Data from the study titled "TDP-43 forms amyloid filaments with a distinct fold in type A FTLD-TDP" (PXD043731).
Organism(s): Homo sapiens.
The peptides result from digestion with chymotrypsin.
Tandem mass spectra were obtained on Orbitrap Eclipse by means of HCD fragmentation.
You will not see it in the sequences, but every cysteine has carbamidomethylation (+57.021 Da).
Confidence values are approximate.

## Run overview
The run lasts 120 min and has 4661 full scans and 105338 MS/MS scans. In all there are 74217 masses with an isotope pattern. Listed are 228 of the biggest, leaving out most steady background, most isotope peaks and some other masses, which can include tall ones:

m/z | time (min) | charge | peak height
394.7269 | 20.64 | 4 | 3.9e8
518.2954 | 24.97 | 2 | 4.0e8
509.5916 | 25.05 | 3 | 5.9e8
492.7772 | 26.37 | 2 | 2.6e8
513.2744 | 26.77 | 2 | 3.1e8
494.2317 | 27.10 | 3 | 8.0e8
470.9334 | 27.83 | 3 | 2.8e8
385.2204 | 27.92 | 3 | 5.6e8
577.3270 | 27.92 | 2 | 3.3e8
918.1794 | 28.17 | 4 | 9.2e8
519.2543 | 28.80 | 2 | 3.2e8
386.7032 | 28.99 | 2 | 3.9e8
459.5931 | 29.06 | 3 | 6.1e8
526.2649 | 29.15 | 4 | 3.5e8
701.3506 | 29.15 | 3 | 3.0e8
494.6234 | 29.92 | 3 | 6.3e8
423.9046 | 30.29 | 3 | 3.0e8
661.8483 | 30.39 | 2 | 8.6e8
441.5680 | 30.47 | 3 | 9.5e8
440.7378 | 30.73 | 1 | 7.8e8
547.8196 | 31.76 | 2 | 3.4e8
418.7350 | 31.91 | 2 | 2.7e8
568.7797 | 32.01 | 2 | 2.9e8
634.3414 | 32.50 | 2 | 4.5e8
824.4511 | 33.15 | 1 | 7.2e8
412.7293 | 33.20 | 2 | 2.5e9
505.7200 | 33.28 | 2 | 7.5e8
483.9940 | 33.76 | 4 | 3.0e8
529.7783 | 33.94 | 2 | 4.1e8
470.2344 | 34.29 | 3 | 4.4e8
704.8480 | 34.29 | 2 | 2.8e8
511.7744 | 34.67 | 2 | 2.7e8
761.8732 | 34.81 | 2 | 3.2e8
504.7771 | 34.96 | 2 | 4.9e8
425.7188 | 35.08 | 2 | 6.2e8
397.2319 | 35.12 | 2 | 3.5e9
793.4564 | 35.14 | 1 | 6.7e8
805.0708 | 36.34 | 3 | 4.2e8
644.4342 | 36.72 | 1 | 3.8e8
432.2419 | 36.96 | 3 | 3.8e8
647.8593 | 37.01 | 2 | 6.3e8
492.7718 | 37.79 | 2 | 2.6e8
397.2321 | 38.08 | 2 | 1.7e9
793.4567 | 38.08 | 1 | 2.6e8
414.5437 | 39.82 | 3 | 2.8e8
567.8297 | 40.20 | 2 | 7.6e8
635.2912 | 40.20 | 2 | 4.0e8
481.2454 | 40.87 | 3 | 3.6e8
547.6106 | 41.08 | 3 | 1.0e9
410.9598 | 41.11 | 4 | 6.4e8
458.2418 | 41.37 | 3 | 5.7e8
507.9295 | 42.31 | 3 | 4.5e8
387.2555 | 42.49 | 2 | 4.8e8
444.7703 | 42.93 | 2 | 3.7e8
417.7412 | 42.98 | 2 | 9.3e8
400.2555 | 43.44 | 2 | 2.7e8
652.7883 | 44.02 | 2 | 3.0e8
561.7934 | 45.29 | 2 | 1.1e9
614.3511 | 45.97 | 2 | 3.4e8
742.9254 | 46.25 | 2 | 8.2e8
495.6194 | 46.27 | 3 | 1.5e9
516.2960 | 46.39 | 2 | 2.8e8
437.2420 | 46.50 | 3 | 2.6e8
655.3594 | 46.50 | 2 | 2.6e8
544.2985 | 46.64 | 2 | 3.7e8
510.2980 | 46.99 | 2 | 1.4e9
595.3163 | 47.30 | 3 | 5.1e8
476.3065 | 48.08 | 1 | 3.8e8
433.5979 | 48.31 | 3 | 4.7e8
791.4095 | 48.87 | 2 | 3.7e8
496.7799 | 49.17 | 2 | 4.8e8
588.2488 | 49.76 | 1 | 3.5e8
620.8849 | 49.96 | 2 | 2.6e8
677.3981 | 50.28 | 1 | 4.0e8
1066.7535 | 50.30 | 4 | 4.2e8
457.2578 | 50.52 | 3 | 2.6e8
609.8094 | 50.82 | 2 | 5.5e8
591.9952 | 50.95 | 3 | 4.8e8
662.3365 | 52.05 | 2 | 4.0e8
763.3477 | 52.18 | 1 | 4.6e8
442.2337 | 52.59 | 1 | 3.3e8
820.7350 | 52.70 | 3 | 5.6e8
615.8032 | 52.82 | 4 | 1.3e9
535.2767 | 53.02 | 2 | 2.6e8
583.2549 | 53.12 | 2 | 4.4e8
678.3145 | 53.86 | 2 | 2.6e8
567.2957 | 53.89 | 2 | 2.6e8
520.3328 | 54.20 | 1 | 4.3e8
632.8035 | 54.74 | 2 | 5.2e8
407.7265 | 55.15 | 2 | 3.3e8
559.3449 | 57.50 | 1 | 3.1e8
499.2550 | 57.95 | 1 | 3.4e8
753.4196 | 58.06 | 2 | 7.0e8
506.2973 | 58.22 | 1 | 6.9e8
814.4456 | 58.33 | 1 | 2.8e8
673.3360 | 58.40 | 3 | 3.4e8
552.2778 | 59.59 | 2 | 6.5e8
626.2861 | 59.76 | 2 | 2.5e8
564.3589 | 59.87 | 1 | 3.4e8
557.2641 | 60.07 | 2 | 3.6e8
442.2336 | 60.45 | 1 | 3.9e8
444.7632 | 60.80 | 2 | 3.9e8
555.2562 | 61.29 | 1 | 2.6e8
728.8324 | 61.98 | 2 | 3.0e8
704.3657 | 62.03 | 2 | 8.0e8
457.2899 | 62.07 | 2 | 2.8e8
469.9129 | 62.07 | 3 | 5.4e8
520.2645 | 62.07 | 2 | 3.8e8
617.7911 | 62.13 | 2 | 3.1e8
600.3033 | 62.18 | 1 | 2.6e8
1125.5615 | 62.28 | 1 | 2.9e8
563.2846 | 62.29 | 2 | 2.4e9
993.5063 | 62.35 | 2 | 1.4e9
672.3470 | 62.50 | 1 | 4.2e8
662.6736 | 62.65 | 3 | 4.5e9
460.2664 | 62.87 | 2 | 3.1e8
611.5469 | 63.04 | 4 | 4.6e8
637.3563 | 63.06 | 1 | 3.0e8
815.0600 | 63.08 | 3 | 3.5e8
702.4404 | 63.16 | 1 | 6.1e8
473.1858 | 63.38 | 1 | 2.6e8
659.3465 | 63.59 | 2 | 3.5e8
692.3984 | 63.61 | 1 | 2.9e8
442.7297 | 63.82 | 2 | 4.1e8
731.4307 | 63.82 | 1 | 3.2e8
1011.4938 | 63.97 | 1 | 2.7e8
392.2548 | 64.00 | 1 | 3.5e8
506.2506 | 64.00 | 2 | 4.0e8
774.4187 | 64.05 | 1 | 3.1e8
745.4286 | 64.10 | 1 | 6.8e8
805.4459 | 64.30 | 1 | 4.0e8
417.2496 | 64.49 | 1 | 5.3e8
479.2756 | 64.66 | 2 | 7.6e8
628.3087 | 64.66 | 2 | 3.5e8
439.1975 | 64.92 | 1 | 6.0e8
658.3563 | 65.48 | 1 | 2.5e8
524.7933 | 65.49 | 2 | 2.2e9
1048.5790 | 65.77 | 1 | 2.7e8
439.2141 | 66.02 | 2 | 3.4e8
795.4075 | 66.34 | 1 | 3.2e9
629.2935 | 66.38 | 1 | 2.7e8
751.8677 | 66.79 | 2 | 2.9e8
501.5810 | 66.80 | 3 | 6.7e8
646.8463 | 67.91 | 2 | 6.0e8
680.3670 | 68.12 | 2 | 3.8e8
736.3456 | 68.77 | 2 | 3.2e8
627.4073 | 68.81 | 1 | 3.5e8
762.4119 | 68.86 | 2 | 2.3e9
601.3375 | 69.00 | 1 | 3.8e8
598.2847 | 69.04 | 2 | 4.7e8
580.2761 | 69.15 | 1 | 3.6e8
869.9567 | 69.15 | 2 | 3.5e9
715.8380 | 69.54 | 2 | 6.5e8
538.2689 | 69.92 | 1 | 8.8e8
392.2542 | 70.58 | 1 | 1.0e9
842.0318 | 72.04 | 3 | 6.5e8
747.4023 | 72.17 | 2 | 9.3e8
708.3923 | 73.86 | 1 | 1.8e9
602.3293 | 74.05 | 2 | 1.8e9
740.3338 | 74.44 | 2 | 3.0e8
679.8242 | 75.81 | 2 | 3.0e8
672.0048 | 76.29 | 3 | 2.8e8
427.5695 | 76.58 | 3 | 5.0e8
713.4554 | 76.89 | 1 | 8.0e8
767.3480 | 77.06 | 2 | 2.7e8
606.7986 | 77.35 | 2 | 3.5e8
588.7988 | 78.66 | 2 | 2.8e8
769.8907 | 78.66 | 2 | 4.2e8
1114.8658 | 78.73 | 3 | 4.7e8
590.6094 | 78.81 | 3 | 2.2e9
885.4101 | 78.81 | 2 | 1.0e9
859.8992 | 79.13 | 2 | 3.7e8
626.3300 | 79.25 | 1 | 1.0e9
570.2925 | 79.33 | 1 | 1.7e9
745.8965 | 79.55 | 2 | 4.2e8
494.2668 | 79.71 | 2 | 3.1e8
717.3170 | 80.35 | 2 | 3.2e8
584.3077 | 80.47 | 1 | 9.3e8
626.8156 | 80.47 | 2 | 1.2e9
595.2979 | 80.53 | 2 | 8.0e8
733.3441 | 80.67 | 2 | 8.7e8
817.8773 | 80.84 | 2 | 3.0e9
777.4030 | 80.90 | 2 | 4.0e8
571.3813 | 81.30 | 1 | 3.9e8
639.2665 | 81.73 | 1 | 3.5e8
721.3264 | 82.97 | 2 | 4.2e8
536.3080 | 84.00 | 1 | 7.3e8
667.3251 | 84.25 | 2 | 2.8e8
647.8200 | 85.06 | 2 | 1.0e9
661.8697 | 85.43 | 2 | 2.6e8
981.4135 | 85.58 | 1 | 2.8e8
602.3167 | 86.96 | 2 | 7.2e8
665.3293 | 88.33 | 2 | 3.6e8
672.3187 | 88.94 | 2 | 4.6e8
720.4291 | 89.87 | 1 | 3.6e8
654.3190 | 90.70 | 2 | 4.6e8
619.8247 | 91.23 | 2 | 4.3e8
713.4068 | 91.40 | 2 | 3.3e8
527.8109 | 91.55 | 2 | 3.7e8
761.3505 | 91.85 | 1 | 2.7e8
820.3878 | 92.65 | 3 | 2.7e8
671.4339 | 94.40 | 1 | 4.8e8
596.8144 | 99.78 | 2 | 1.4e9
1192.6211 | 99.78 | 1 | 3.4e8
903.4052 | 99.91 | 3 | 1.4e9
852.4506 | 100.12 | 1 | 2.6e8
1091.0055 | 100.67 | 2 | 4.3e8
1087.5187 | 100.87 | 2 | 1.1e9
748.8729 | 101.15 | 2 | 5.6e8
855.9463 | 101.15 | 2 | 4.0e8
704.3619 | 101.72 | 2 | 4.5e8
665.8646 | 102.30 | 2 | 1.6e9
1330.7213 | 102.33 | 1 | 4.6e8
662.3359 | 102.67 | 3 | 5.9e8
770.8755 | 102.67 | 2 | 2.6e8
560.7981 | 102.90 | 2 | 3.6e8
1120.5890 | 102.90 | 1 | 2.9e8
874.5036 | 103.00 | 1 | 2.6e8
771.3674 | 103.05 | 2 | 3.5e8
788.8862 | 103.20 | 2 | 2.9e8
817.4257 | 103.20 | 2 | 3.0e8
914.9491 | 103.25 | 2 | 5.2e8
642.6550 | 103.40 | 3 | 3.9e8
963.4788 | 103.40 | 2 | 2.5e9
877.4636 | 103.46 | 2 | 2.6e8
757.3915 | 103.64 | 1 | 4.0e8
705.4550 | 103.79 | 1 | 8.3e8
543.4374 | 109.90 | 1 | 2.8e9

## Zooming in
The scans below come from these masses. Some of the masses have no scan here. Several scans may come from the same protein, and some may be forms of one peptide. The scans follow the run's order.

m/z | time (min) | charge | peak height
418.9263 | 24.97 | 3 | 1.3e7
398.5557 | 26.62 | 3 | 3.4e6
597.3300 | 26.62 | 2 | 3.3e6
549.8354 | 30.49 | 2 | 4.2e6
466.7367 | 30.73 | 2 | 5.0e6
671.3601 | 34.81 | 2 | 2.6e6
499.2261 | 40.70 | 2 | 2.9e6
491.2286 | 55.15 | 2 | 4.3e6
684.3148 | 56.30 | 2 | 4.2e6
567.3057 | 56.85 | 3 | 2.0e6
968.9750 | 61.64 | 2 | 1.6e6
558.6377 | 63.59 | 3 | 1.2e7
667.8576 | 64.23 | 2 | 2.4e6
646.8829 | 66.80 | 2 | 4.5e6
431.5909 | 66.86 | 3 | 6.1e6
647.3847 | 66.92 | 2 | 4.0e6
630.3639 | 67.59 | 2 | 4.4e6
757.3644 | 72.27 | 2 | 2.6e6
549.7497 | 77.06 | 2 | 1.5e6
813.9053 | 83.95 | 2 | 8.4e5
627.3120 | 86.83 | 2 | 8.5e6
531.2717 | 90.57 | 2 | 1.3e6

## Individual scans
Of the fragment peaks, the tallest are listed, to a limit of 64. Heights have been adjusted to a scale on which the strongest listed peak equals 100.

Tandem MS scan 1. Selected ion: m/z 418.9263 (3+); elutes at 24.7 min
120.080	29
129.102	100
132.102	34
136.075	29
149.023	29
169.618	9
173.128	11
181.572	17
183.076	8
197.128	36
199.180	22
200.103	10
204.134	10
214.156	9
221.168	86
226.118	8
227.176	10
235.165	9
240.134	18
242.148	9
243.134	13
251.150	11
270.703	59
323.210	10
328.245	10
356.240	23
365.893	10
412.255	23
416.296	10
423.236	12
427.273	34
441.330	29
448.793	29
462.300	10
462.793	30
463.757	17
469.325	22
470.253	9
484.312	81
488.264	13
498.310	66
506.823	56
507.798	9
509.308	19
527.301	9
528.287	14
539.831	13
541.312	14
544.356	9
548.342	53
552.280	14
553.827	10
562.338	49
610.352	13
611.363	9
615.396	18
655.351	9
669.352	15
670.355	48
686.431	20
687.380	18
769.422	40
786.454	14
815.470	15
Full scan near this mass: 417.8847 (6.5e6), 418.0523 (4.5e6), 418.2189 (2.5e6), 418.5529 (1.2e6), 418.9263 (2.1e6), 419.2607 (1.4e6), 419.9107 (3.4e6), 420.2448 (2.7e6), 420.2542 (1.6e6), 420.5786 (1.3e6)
Labelled peaks:
132.10  y1
169.62  b3-H2O++
235.17  b4++
242.15  y2-H2O
243.13  y2-NH3
328.25  a3
356.24  b3
427.27  b7++
441.33  a4
462.79  b8++
469.33  b4
498.31  b9++
541.31  y5-NH3
553.83  b10-NH3++
562.34  b10++
670.36  y6-NH3
687.38  y6
769.42  y7-NH3
786.45  y7
Best match: RKAIVERAAQL [very high, 99%]
Source protein: Large ribosomal subunit protein eL32 (RPL32, P62910)

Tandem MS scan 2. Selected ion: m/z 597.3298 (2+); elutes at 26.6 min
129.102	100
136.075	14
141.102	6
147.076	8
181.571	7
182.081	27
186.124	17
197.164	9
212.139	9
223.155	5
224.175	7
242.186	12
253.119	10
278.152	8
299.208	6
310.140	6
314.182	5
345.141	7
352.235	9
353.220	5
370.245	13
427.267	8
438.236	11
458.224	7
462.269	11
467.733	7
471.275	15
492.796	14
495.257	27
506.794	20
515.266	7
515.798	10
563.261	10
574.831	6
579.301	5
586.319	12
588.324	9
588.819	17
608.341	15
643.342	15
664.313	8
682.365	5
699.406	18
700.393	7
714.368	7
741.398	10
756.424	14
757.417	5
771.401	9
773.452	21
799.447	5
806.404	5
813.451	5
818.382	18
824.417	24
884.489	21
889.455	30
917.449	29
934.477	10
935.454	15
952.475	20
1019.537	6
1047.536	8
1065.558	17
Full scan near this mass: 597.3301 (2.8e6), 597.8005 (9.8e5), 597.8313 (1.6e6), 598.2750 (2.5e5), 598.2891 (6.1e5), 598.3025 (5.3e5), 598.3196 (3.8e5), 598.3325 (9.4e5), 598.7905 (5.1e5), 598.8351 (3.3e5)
Labelled peaks:
136.08  immonium Y
182.08  y1
186.12  GK internal
224.18  b2-H2O
242.19  b2
253.12  y2
299.21  IGK internal
310.14  y3
314.18  GKGA internal
345.14  QSE internal
352.24  b3-H2O
353.22  b3-NH3
370.25  b3
438.24  y4
458.22  LQSE internal
462.27  b9-H2O++
467.73  y9-H2O++
471.28  b9++
495.26  y5
506.79  b10++
586.32  b5
588.32  prec-H2O++
588.82  prec-NH3++
608.34  y6
699.41  b6
756.42  b7
806.40  y8-H2O
824.42  y8
935.45  y9-NH3
952.48  y9
1065.56  y10
Best match: KLQSEIGKGAY [very high, 99%]
Source protein: Calcium/calmodulin-dependent protein kinase kinase 1 (CAMKK1, Q8N5S9)

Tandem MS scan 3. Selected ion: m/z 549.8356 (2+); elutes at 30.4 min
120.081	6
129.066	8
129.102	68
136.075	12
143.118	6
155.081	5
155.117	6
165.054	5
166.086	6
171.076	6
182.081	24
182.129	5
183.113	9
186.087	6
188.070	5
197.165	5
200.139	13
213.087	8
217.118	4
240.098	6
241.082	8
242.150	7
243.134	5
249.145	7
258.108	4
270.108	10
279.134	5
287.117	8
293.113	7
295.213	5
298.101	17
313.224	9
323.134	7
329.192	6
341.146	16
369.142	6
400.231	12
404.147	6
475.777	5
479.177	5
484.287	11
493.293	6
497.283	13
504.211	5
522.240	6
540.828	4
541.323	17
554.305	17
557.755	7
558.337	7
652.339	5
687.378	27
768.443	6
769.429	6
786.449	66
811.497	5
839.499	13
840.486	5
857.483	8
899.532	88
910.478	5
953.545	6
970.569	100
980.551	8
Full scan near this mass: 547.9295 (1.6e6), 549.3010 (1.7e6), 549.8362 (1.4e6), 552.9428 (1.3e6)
Against scan 1, this peptide measures about 156.10 Da lighter. Recurring here: that scan's y6 and y7. Moved by the same mass, divided by the ion's charge: scan 1's b3 to 200.14 (b2 here), b4 to 313.22 (b3 here), b10++ to 484.29 (b9++ here).
Labelled peaks:
182.13  b2-H2O
183.11  b2-NH3
200.14  b2
242.15  y2-H2O
243.13  y2-NH3
295.21  b3-H2O
313.22  b3
475.78  b9-NH3++
484.29  b9++
540.83  prec-H2O++
541.32  prec-NH3++
558.34  y5
687.38  y6
768.44  y7-H2O
769.43  y7-NH3
786.45  y7
899.53  y8
953.55  y9-NH3
970.57  y9
Best match: KAIVERAAQL [very high, 99%]
Source protein: Large ribosomal subunit protein eL32 (RPL32, P62910)

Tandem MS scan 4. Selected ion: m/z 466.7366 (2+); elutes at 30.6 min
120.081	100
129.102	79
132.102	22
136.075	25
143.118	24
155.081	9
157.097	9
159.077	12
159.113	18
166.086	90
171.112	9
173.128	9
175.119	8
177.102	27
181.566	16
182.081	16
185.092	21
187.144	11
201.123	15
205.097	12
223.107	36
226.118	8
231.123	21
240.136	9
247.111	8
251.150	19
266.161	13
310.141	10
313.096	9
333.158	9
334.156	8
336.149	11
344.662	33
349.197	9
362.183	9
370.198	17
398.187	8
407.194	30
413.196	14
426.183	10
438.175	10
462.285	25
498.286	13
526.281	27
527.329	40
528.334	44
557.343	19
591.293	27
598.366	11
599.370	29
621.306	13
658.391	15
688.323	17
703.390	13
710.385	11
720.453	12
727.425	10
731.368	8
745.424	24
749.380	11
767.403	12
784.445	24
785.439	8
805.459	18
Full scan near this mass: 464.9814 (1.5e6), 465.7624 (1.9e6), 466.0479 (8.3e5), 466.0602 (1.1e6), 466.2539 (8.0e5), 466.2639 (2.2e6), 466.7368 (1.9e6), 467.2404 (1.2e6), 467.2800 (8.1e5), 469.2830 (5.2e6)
Labelled peaks:
120.08  immonium F
166.09  y1
205.10  y2-H2O
223.11  y2
266.16  b2
310.14  y3
349.20  b3-CH4SO
398.19  HM(ox)L internal
407.19  y4
413.20  b3
462.29  b4-CH4SO
498.29  a4
526.28  b4
703.39  b7-CH4SO
749.38  b7-H2O
Best match: KHM(ox)LPSGF [very high, 99%]
Source protein: Large ribosomal subunit protein eL32 (RPL32, P62910)

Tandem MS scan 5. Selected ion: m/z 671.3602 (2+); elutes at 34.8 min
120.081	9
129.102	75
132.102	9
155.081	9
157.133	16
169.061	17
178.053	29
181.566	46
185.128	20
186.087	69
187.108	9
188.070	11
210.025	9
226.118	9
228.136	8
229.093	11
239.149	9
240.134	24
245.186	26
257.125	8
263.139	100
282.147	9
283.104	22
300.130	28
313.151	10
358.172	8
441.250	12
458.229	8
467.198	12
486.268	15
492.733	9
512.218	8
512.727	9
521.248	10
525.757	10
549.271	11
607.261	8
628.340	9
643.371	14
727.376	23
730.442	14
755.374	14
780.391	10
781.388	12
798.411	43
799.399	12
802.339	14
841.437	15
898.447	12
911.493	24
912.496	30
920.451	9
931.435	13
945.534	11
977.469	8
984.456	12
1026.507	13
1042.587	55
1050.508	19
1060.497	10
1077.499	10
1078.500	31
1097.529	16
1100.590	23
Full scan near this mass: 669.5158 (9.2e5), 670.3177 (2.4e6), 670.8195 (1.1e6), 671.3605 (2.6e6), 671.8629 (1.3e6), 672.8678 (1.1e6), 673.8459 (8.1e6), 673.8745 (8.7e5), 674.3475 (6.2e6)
Labelled peaks:
132.10  y1
169.06  b2-NH3
186.09  b2
245.19  y2
257.13  GQA internal
283.10  b3-NH3
300.13  b3
313.15  PSQ internal
358.17  TGQA internal
549.27  b11++
730.44  y7
945.53  y9
1042.59  y10
1097.53  b11
Best match: ANNPSQKTGQALL [very high, 99%]
Source protein: ELAV-like protein 3 (ELAVL3, Q14576)

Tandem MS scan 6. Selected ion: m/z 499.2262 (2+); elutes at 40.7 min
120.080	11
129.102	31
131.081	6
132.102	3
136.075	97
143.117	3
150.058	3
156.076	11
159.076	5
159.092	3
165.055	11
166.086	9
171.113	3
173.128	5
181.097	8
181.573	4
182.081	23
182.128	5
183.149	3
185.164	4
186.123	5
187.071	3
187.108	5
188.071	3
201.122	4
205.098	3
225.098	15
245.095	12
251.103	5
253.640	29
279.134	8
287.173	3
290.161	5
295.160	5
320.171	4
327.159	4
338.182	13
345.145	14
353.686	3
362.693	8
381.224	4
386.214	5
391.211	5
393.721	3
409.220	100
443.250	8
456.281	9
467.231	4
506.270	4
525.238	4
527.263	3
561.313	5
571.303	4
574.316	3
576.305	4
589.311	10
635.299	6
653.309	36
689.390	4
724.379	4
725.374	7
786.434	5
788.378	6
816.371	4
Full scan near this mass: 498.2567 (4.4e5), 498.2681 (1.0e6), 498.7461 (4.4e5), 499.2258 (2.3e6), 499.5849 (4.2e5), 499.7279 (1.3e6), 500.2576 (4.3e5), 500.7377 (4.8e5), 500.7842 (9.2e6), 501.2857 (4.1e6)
Labelled peaks:
136.08  immonium Y
173.13  SL-CO internal
182.08  y1
201.12  SL internal
225.10  b2
245.10  PM(ox) internal
253.64  b5++
320.17  b3-H2O
327.16  b6++
338.18  b3
345.15  y2
381.22  a4
391.21  b4-H2O
409.22  b4
467.23  prec-CH4SO++
506.27  b5
525.24  y4-CH4SO
589.31  b6-CH4SO
635.30  b6-H2O
653.31  b6
788.38  a7
816.37  b7
Best match: HSLAPM(ox)YY [very high, 99%]
Source protein: Ras-related protein Rab-5B (RAB5B, P61020) (or a close relative)

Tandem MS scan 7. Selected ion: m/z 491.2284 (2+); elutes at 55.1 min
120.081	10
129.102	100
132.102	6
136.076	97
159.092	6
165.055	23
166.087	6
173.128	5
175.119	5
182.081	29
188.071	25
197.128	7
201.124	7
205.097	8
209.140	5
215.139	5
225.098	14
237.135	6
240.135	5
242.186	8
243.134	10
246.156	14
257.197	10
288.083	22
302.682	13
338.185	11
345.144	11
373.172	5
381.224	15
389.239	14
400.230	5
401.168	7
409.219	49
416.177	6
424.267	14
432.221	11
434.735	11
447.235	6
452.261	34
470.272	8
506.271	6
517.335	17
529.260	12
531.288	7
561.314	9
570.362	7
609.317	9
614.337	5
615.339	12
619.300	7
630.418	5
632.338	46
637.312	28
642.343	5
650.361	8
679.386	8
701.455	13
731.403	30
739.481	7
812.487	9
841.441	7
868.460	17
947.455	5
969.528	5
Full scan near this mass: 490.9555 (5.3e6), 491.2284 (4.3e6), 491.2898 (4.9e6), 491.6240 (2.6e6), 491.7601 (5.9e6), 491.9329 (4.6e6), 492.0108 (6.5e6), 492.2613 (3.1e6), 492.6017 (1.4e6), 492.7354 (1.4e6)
Relative to scan 6, the neutral mass is about 16.00 Da lighter. Recurring here: that scan's b2, b3, b4, b5, y1 and y2. Moved by the same mass: scan 6's b6 to 637.31.
Labelled peaks:
136.08  immonium Y
182.08  y1
225.10  b2
338.19  b3
345.14  y2
381.22  a4
409.22  b4
506.27  b5
609.32  a6
619.30  b6-H2O
637.31  b6
Best match: HSLAPMYY [very high, 99%]
Source protein: Ras-related protein Rab-5B (RAB5B, P61020) (or a close relative)

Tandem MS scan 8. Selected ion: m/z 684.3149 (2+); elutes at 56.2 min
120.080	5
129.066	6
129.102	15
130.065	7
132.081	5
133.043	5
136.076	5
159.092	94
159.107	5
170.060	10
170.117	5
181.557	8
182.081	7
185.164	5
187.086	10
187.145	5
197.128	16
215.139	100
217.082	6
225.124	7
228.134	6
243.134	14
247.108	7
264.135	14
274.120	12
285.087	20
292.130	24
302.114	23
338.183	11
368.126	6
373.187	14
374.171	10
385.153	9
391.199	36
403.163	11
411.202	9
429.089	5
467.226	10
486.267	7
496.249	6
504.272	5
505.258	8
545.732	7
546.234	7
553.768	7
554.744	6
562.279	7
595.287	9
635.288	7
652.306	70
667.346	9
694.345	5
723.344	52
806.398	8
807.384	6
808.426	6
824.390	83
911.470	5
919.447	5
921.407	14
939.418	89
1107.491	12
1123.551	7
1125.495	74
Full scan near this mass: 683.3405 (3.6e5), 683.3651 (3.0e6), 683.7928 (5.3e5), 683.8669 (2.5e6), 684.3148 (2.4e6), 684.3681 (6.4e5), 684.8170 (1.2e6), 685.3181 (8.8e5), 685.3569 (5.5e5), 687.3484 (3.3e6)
Labelled peaks:
129.07  AG internal
136.08  immonium Y
159.09  immonium W
182.08  y1
215.14  a2
217.08  DT internal
225.12  b2-H2O
243.13  b2
274.12  WD-CO internal
302.11  WD internal
338.18  y2
385.15  WDT-H2O internal
403.16  WDT internal
411.20  b3-H2O
467.23  y3
554.74  y9-NH3++
595.29  y4
652.31  y5
723.34  y6
824.39  y7
921.41  y8-H2O
939.42  y8
1107.49  y9-H2O
1125.50  y9
Best match: EIWDTAGQERY [very high, 99%]
Source protein: Ras-related protein Rab-5B (RAB5B, P61020) (or a close relative)

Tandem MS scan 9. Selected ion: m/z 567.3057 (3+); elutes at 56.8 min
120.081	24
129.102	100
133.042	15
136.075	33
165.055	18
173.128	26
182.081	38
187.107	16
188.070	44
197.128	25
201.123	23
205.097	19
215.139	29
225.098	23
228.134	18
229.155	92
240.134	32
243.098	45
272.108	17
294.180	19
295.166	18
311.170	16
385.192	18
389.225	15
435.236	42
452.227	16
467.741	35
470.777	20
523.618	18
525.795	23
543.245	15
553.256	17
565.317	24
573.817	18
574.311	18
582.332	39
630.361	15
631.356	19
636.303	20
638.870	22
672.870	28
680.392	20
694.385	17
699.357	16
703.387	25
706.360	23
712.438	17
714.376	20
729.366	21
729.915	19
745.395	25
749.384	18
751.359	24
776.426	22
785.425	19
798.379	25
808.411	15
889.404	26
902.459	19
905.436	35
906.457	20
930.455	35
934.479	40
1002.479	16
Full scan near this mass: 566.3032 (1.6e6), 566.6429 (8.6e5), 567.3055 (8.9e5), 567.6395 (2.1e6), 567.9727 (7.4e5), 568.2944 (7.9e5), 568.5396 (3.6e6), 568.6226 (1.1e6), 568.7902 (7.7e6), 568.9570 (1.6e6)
Labelled peaks:
136.08  immonium Y
182.08  y1
243.10  b2
295.17  y2
452.23  b8-H2O++
553.26  b5-H2O
565.32  y9++
672.87  y11++
680.39  y5
703.39  b12++
785.43  y13-NH3++
Best match: (ac)-AELNTHVNVKEKIY [high, 90%]
Source protein: SPATS2-like protein (SPATS2L, Q9NUQ6)

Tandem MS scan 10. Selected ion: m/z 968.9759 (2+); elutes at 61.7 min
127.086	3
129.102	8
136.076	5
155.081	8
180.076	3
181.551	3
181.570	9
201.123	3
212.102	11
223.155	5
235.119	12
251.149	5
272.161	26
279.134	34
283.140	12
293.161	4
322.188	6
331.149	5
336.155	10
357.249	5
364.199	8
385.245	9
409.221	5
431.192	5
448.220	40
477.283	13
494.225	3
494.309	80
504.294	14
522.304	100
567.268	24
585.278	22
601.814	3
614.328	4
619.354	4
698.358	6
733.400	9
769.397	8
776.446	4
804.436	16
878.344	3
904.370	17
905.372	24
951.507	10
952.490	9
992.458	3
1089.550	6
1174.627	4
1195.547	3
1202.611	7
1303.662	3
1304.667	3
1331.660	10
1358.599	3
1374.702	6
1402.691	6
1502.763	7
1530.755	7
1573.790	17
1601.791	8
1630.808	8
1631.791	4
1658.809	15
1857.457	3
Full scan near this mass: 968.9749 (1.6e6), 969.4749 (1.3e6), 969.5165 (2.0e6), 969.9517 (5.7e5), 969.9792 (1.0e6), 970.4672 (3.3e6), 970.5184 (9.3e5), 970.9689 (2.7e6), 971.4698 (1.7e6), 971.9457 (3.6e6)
Labelled peaks:
136.08  immonium Y
201.12  b2
279.13  y2
336.16  y3
601.81  b11++
614.33  b5
1089.55  b10
1174.63  a11
1202.61  b11
1303.66  a12
1304.67  a12 isotope
1331.66  b12
1374.70  a13
1402.69  b13
1502.76  a14
1530.76  b14
1573.79  a15
1601.79  b15
1658.81  b16
Best match: SLQERPAGSYLEAQAGPY [very high, 99%]
Source protein: Calcium/calmodulin-dependent protein kinase kinase 1 (CAMKK1, Q8N5S9)

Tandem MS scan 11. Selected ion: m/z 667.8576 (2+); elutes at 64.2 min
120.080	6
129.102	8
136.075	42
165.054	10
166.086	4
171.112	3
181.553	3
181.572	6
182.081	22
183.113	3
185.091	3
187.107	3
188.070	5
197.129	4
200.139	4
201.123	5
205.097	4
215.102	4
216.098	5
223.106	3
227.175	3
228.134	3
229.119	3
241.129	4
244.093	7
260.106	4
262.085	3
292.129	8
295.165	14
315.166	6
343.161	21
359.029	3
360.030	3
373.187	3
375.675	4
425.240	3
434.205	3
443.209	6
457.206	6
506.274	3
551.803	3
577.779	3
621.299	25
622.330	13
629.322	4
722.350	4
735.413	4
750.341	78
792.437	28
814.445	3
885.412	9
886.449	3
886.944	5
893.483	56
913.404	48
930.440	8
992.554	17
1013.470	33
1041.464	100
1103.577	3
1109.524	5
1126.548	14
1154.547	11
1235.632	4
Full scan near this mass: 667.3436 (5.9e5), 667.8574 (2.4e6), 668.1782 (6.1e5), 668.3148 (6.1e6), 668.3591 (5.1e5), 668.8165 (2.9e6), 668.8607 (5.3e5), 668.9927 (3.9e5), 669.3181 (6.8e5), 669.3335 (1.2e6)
Labelled peaks:
120.08  immonium F
166.09  y1
187.11  a2
205.10  y2-H2O
215.10  b2
223.11  y2
315.17  a3
343.16  b3
551.80  y11-H2O++
622.33  y6
735.41  y7
792.44  y8
893.48  y9
992.55  y10
1103.58  y11-NH3
1235.63  y12
Best match: VDQVTGISRGVGF [very high, 99%]
Source protein: ELAV-like protein 2 (ELAVL2, Q12926)

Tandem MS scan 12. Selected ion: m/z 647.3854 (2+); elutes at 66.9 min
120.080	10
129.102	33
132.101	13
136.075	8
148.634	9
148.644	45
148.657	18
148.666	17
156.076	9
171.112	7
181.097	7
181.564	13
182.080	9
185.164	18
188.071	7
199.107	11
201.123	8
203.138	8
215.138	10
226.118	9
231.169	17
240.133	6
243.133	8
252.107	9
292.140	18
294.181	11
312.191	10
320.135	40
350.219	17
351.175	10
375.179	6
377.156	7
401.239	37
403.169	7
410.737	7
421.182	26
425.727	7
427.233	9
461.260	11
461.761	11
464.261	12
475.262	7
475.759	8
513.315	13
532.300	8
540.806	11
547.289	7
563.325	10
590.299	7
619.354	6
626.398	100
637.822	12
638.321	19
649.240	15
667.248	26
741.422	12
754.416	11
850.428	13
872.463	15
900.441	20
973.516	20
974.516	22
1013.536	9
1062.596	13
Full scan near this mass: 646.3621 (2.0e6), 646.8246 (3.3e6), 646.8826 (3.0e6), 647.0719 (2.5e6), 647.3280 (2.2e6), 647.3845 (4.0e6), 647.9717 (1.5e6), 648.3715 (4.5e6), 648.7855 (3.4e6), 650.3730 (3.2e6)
Labelled peaks:
132.10  y1
185.16  a2
231.17  y2
350.22  b3
410.74  b7++
464.26  b4
532.30  y9-NH3++
540.81  y9++
563.33  b5
1062.60  b9
Best match: LVHNVKELEVL isolated at M+1 [high, 90%]
Source protein: Large ribosomal subunit protein eL32 (RPL32, P62910)

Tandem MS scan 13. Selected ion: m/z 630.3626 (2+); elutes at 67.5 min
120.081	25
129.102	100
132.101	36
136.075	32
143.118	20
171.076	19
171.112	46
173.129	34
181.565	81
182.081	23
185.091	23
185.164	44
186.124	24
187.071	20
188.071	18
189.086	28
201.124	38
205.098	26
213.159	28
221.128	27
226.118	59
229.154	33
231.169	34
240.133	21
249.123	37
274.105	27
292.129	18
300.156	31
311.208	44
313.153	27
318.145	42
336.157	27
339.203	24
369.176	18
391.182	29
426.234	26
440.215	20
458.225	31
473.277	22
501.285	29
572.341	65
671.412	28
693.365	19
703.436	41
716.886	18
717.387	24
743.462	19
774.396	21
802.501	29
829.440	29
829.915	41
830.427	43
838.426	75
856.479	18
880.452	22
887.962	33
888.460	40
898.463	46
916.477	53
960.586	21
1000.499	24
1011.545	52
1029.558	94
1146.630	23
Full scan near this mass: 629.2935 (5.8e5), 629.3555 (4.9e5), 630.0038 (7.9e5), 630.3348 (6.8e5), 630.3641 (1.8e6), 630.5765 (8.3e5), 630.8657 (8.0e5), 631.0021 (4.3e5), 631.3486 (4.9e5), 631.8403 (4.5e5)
Labelled peaks:
132.10  y1
143.12  a2
171.11  b2
213.16  y2-H2O
231.17  y2
274.11  GES internal
300.16  b3
369.18  b4-H2O
440.22  b5-H2O
458.23  b5
703.44  y7
802.50  y8
829.44  b9
898.46  b10-H2O
916.48  b10
960.59  y10
1011.55  b11-H2O
1029.56  b11
1146.63  y12
Best match: LGESAVGKSSLVL [very high, 99%]
Source protein: Ras-related protein Rab-5B (RAB5B, P61020) (or a close relative)

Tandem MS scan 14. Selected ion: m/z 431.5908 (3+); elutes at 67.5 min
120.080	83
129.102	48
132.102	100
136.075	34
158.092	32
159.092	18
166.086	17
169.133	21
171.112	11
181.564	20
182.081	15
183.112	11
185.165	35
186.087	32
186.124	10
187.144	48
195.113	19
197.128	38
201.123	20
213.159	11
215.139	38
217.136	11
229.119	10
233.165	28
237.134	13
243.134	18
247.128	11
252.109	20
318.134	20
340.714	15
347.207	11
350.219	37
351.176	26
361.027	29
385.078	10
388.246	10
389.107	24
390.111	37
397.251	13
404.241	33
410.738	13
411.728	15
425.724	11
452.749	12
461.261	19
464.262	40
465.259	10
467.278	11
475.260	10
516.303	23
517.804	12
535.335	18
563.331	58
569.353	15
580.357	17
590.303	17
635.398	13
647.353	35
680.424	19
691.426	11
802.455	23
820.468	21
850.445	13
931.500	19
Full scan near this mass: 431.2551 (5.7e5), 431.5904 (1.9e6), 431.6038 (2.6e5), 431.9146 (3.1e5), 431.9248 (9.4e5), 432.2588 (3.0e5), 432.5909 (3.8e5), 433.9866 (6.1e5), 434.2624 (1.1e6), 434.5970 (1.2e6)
Labelled peaks:
132.10  y1
185.17  a2
213.16  b2
350.22  b3
351.18  VHN internal
410.74  b7++
464.26  b4
467.28  b8++
535.34  a5
563.33  b5
691.43  b6
802.46  b7-H2O
820.47  b7
Best match: LVHNVKELEVL [very high, 99%]
Source protein: Large ribosomal subunit protein eL32 (RPL32, P62910)

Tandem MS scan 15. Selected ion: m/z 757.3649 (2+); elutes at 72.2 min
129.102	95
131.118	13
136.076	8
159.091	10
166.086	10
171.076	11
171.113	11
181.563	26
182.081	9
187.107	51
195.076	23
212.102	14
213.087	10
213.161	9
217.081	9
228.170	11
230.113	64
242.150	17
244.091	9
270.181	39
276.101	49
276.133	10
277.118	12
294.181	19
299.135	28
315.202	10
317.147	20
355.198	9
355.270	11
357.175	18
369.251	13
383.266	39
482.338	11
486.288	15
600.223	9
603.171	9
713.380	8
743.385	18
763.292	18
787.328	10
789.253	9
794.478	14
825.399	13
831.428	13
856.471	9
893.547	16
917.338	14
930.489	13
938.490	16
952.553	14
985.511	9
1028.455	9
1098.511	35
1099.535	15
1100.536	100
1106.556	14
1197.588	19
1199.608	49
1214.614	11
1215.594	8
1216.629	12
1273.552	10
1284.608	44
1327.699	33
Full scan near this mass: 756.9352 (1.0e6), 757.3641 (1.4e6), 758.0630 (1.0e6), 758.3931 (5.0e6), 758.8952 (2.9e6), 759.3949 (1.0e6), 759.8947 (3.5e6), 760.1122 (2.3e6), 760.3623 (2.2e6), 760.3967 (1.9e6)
Labelled peaks:
166.09  y1
212.10  b2-H2O
213.09  b2-NH3
230.11  b2
294.18  y2
299.14  b3-H2O
317.15  b3
787.33  b7-NH3
825.40  y7
938.49  y8
1098.51  y9
1197.59  y10
1284.61  y11
Best match: TQSVCLDDTTVKF [very high, 99%]
Source protein: Ras-related protein Rab-5B (RAB5B, P61020)

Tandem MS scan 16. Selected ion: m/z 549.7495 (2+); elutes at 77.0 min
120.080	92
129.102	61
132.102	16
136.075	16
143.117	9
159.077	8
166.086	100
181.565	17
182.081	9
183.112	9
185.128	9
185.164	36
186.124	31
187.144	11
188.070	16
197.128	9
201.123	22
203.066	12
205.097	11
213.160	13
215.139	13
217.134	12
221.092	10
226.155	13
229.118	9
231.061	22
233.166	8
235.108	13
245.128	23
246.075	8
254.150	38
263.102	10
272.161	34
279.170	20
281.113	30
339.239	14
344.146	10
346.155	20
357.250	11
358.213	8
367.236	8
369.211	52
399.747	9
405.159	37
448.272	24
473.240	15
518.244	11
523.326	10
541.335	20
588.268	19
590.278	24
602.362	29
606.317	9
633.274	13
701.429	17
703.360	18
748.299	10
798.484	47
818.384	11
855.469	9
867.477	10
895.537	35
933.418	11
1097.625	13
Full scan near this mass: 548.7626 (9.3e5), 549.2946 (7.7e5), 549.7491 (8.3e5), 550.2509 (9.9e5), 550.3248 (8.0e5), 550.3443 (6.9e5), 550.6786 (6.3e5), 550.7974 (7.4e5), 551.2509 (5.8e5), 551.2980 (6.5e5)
Labelled peaks:
120.08  immonium F
166.09  y1
186.12  b2
263.10  y2-H2O
281.11  y2
344.15  IDD internal
346.16  b3
358.21  PFI internal
405.16  CPF internal
473.24  PFID internal
518.24  CPFI internal
588.27  PFIDD internal
590.28  b5
703.36  b6
818.38  b7
933.42  b8
Best match: GKCPFIDDF [very high, 99%]
Source protein: Calcium/calmodulin-dependent protein kinase kinase 1 (CAMKK1, Q8N5S9)
Likely co-fragmented peptide: LVPKLTTPPVNTRVL, 3+, precursor 550.01. Ions: y1 132.10, b2 213.16, y5 602.36, y6 701.43, y7 798.48, y8 895.54, y10 1097.63

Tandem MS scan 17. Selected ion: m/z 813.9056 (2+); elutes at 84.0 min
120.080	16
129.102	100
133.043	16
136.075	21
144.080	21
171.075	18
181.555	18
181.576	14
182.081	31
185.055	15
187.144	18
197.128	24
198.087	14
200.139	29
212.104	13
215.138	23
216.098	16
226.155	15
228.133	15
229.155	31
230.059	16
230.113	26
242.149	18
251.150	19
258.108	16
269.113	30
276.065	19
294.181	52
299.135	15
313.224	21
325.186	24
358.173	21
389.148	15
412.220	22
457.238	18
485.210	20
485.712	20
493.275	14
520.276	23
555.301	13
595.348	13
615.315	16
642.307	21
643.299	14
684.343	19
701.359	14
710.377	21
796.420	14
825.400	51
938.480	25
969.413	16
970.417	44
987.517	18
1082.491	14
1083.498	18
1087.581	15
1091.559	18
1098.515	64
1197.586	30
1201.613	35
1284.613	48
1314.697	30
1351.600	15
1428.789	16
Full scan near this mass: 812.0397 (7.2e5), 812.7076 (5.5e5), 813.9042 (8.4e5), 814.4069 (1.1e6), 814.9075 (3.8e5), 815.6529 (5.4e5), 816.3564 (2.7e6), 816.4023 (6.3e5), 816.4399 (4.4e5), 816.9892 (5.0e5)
Against scan 15, the neutral mass is about 113.08 Da heavier. Recurring here: scan 15's y2, y7, y8, y9, y10 and y11.
Labelled peaks:
120.08  immonium F
133.04  immonium C(cam)
187.14  a2
197.13  b2-H2O
215.14  b2
294.18  y2
325.19  b3-H2O
389.15  CLD internal
412.22  b4-H2O
595.35  y5
710.38  y6
825.40  y7
938.48  y8
1098.52  y9
1197.59  y10
1284.61  y11
Best match: LTQSVCLDDTTVKF [very high, 99%]
Source protein: Ras-related protein Rab-5B (RAB5B, P61020)

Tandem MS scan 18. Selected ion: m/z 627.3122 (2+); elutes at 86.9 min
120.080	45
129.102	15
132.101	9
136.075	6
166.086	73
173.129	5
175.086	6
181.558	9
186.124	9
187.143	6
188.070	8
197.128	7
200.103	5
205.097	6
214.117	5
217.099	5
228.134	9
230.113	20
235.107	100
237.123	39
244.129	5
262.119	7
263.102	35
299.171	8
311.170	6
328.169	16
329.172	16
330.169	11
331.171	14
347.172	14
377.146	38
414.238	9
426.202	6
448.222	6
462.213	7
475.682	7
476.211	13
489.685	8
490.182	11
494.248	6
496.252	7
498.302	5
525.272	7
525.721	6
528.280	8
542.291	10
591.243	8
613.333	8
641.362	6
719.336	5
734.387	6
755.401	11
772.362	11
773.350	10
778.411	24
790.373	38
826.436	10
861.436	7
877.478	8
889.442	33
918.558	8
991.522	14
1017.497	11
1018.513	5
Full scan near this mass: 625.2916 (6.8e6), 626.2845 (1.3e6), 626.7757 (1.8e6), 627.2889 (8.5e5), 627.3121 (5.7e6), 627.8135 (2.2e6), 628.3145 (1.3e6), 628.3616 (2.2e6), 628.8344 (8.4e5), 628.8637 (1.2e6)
Labelled peaks:
120.08  immonium F
166.09  y1
186.12  NV-CO internal
200.10  QA internal
214.12  NV internal
228.13  VQ internal
235.11  a2
237.12  y2
244.13  DK internal
262.12  FN internal
263.10  b2
299.17  AVQ internal
347.17  y3-H2O
377.15  b3
414.24  VDKA internal
448.22  a4
476.21  b4
591.24  b5
719.34  b6
772.36  b7-H2O
773.35  b7-NH3
778.41  y7
790.37  b7
877.48  y8
889.44  b8
991.52  y9
1017.50  b9
Best match: DFNVDKAVQAF [very high, 99%]
Source protein: SPATS2-like protein (SPATS2L, Q9NUQ6)

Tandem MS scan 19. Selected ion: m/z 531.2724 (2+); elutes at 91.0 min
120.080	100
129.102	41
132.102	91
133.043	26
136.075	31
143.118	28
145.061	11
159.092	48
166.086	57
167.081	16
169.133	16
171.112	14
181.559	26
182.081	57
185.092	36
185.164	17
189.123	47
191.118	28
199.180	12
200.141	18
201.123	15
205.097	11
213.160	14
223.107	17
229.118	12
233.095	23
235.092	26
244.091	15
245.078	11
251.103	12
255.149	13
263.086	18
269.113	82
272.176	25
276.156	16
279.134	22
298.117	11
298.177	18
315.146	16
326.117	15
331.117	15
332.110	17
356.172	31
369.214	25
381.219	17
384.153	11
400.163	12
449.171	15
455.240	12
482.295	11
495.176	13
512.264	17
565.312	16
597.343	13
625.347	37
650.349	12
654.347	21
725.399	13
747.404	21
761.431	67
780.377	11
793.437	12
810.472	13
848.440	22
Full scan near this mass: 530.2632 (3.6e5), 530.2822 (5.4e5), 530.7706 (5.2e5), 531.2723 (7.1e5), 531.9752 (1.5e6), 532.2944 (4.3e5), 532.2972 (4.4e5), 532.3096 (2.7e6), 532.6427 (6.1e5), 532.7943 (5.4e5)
Labelled peaks:
132.10  y1
167.08  b2-H2O
171.11  y2-H2O
185.09  b2
189.12  y2
276.16  y3
298.18  b3
369.21  b4
482.30  b5
654.35  b7
Best match: SPIAIDGMSGL isolated at M+1 [very high, 99%]
Source protein: ELAV-like protein 3 (ELAVL3, Q14576)

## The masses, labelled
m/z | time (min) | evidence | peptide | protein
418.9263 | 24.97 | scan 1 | RKAIVERAAQL | RPL32
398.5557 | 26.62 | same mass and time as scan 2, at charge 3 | KLQSEIGKGAY | CAMKK1
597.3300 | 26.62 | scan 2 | KLQSEIGKGAY | CAMKK1
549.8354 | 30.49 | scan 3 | KAIVERAAQL | RPL32
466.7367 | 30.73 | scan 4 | KHM(ox)LPSGF | RPL32
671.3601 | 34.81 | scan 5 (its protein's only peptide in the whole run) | ANNPSQKTGQALL | ELAVL3 (rests on one peptide)
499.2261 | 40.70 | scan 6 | HSLAPM(ox)YY | RAB5B (or a close relative)
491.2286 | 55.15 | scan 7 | HSLAPMYY | RAB5B (or a close relative)
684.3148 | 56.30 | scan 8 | EIWDTAGQERY | RAB5B (or a close relative)
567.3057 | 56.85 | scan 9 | (ac)-AELNTHVNVKEKIY | SPATS2L
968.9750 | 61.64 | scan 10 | SLQERPAGSYLEAQAGPY | CAMKK1
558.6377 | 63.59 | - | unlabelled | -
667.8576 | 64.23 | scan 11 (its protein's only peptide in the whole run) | VDQVTGISRGVGF | ELAVL2 (rests on one peptide)
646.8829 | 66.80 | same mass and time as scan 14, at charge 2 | LVHNVKELEVL | RPL32
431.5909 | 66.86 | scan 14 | LVHNVKELEVL | RPL32
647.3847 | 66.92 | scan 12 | LVHNVKELEVL isolated at M+1 | RPL32
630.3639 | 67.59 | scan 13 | LGESAVGKSSLVL | RAB5B (or a close relative)
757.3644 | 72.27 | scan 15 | TQSVCLDDTTVKF | RAB5B
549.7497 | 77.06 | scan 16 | GKCPFIDDF | CAMKK1
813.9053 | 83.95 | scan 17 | LTQSVCLDDTTVKF | RAB5B
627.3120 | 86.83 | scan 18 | DFNVDKAVQAF | SPATS2L
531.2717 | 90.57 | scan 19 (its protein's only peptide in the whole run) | SPIAIDGMSGL isolated at M+1 | ELAVL3 (rests on one peptide)

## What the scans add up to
- Scans 1, 3, 4, 12 and 14: 4 peptides of Large ribosomal subunit protein eL32 (RPL32, P62910). These scans cover residues 67-74, 78-88 and 108-118 of its 135 residues.
- Scans 2, 10 and 16: 3 peptides of Calcium/calmodulin-dependent protein kinase kinase 1 (CAMKK1, Q8N5S9). These scans cover residues 74-91, 129-139 and 349-357 of its 505 residues.
- Scans 5 and 19: 2 peptides of ELAV-like protein 3 (ELAVL3, Q14576). These scans cover residues 203-215 and 260-270 of its 367 residues.
- Scans 6, 7, 8, 13, 15 and 17: 5 peptides of Ras-related protein Rab-5B (RAB5B, P61020). These scans cover residues 26-38 and 58-90 of its 215 residues. 3 of the peptides could also come from a close relative.
- Scans 9 and 18: 2 peptides of SPATS2-like protein (SPATS2L, Q9NUQ6). These scans cover residues 2-15 and 37-47 of its 558 residues.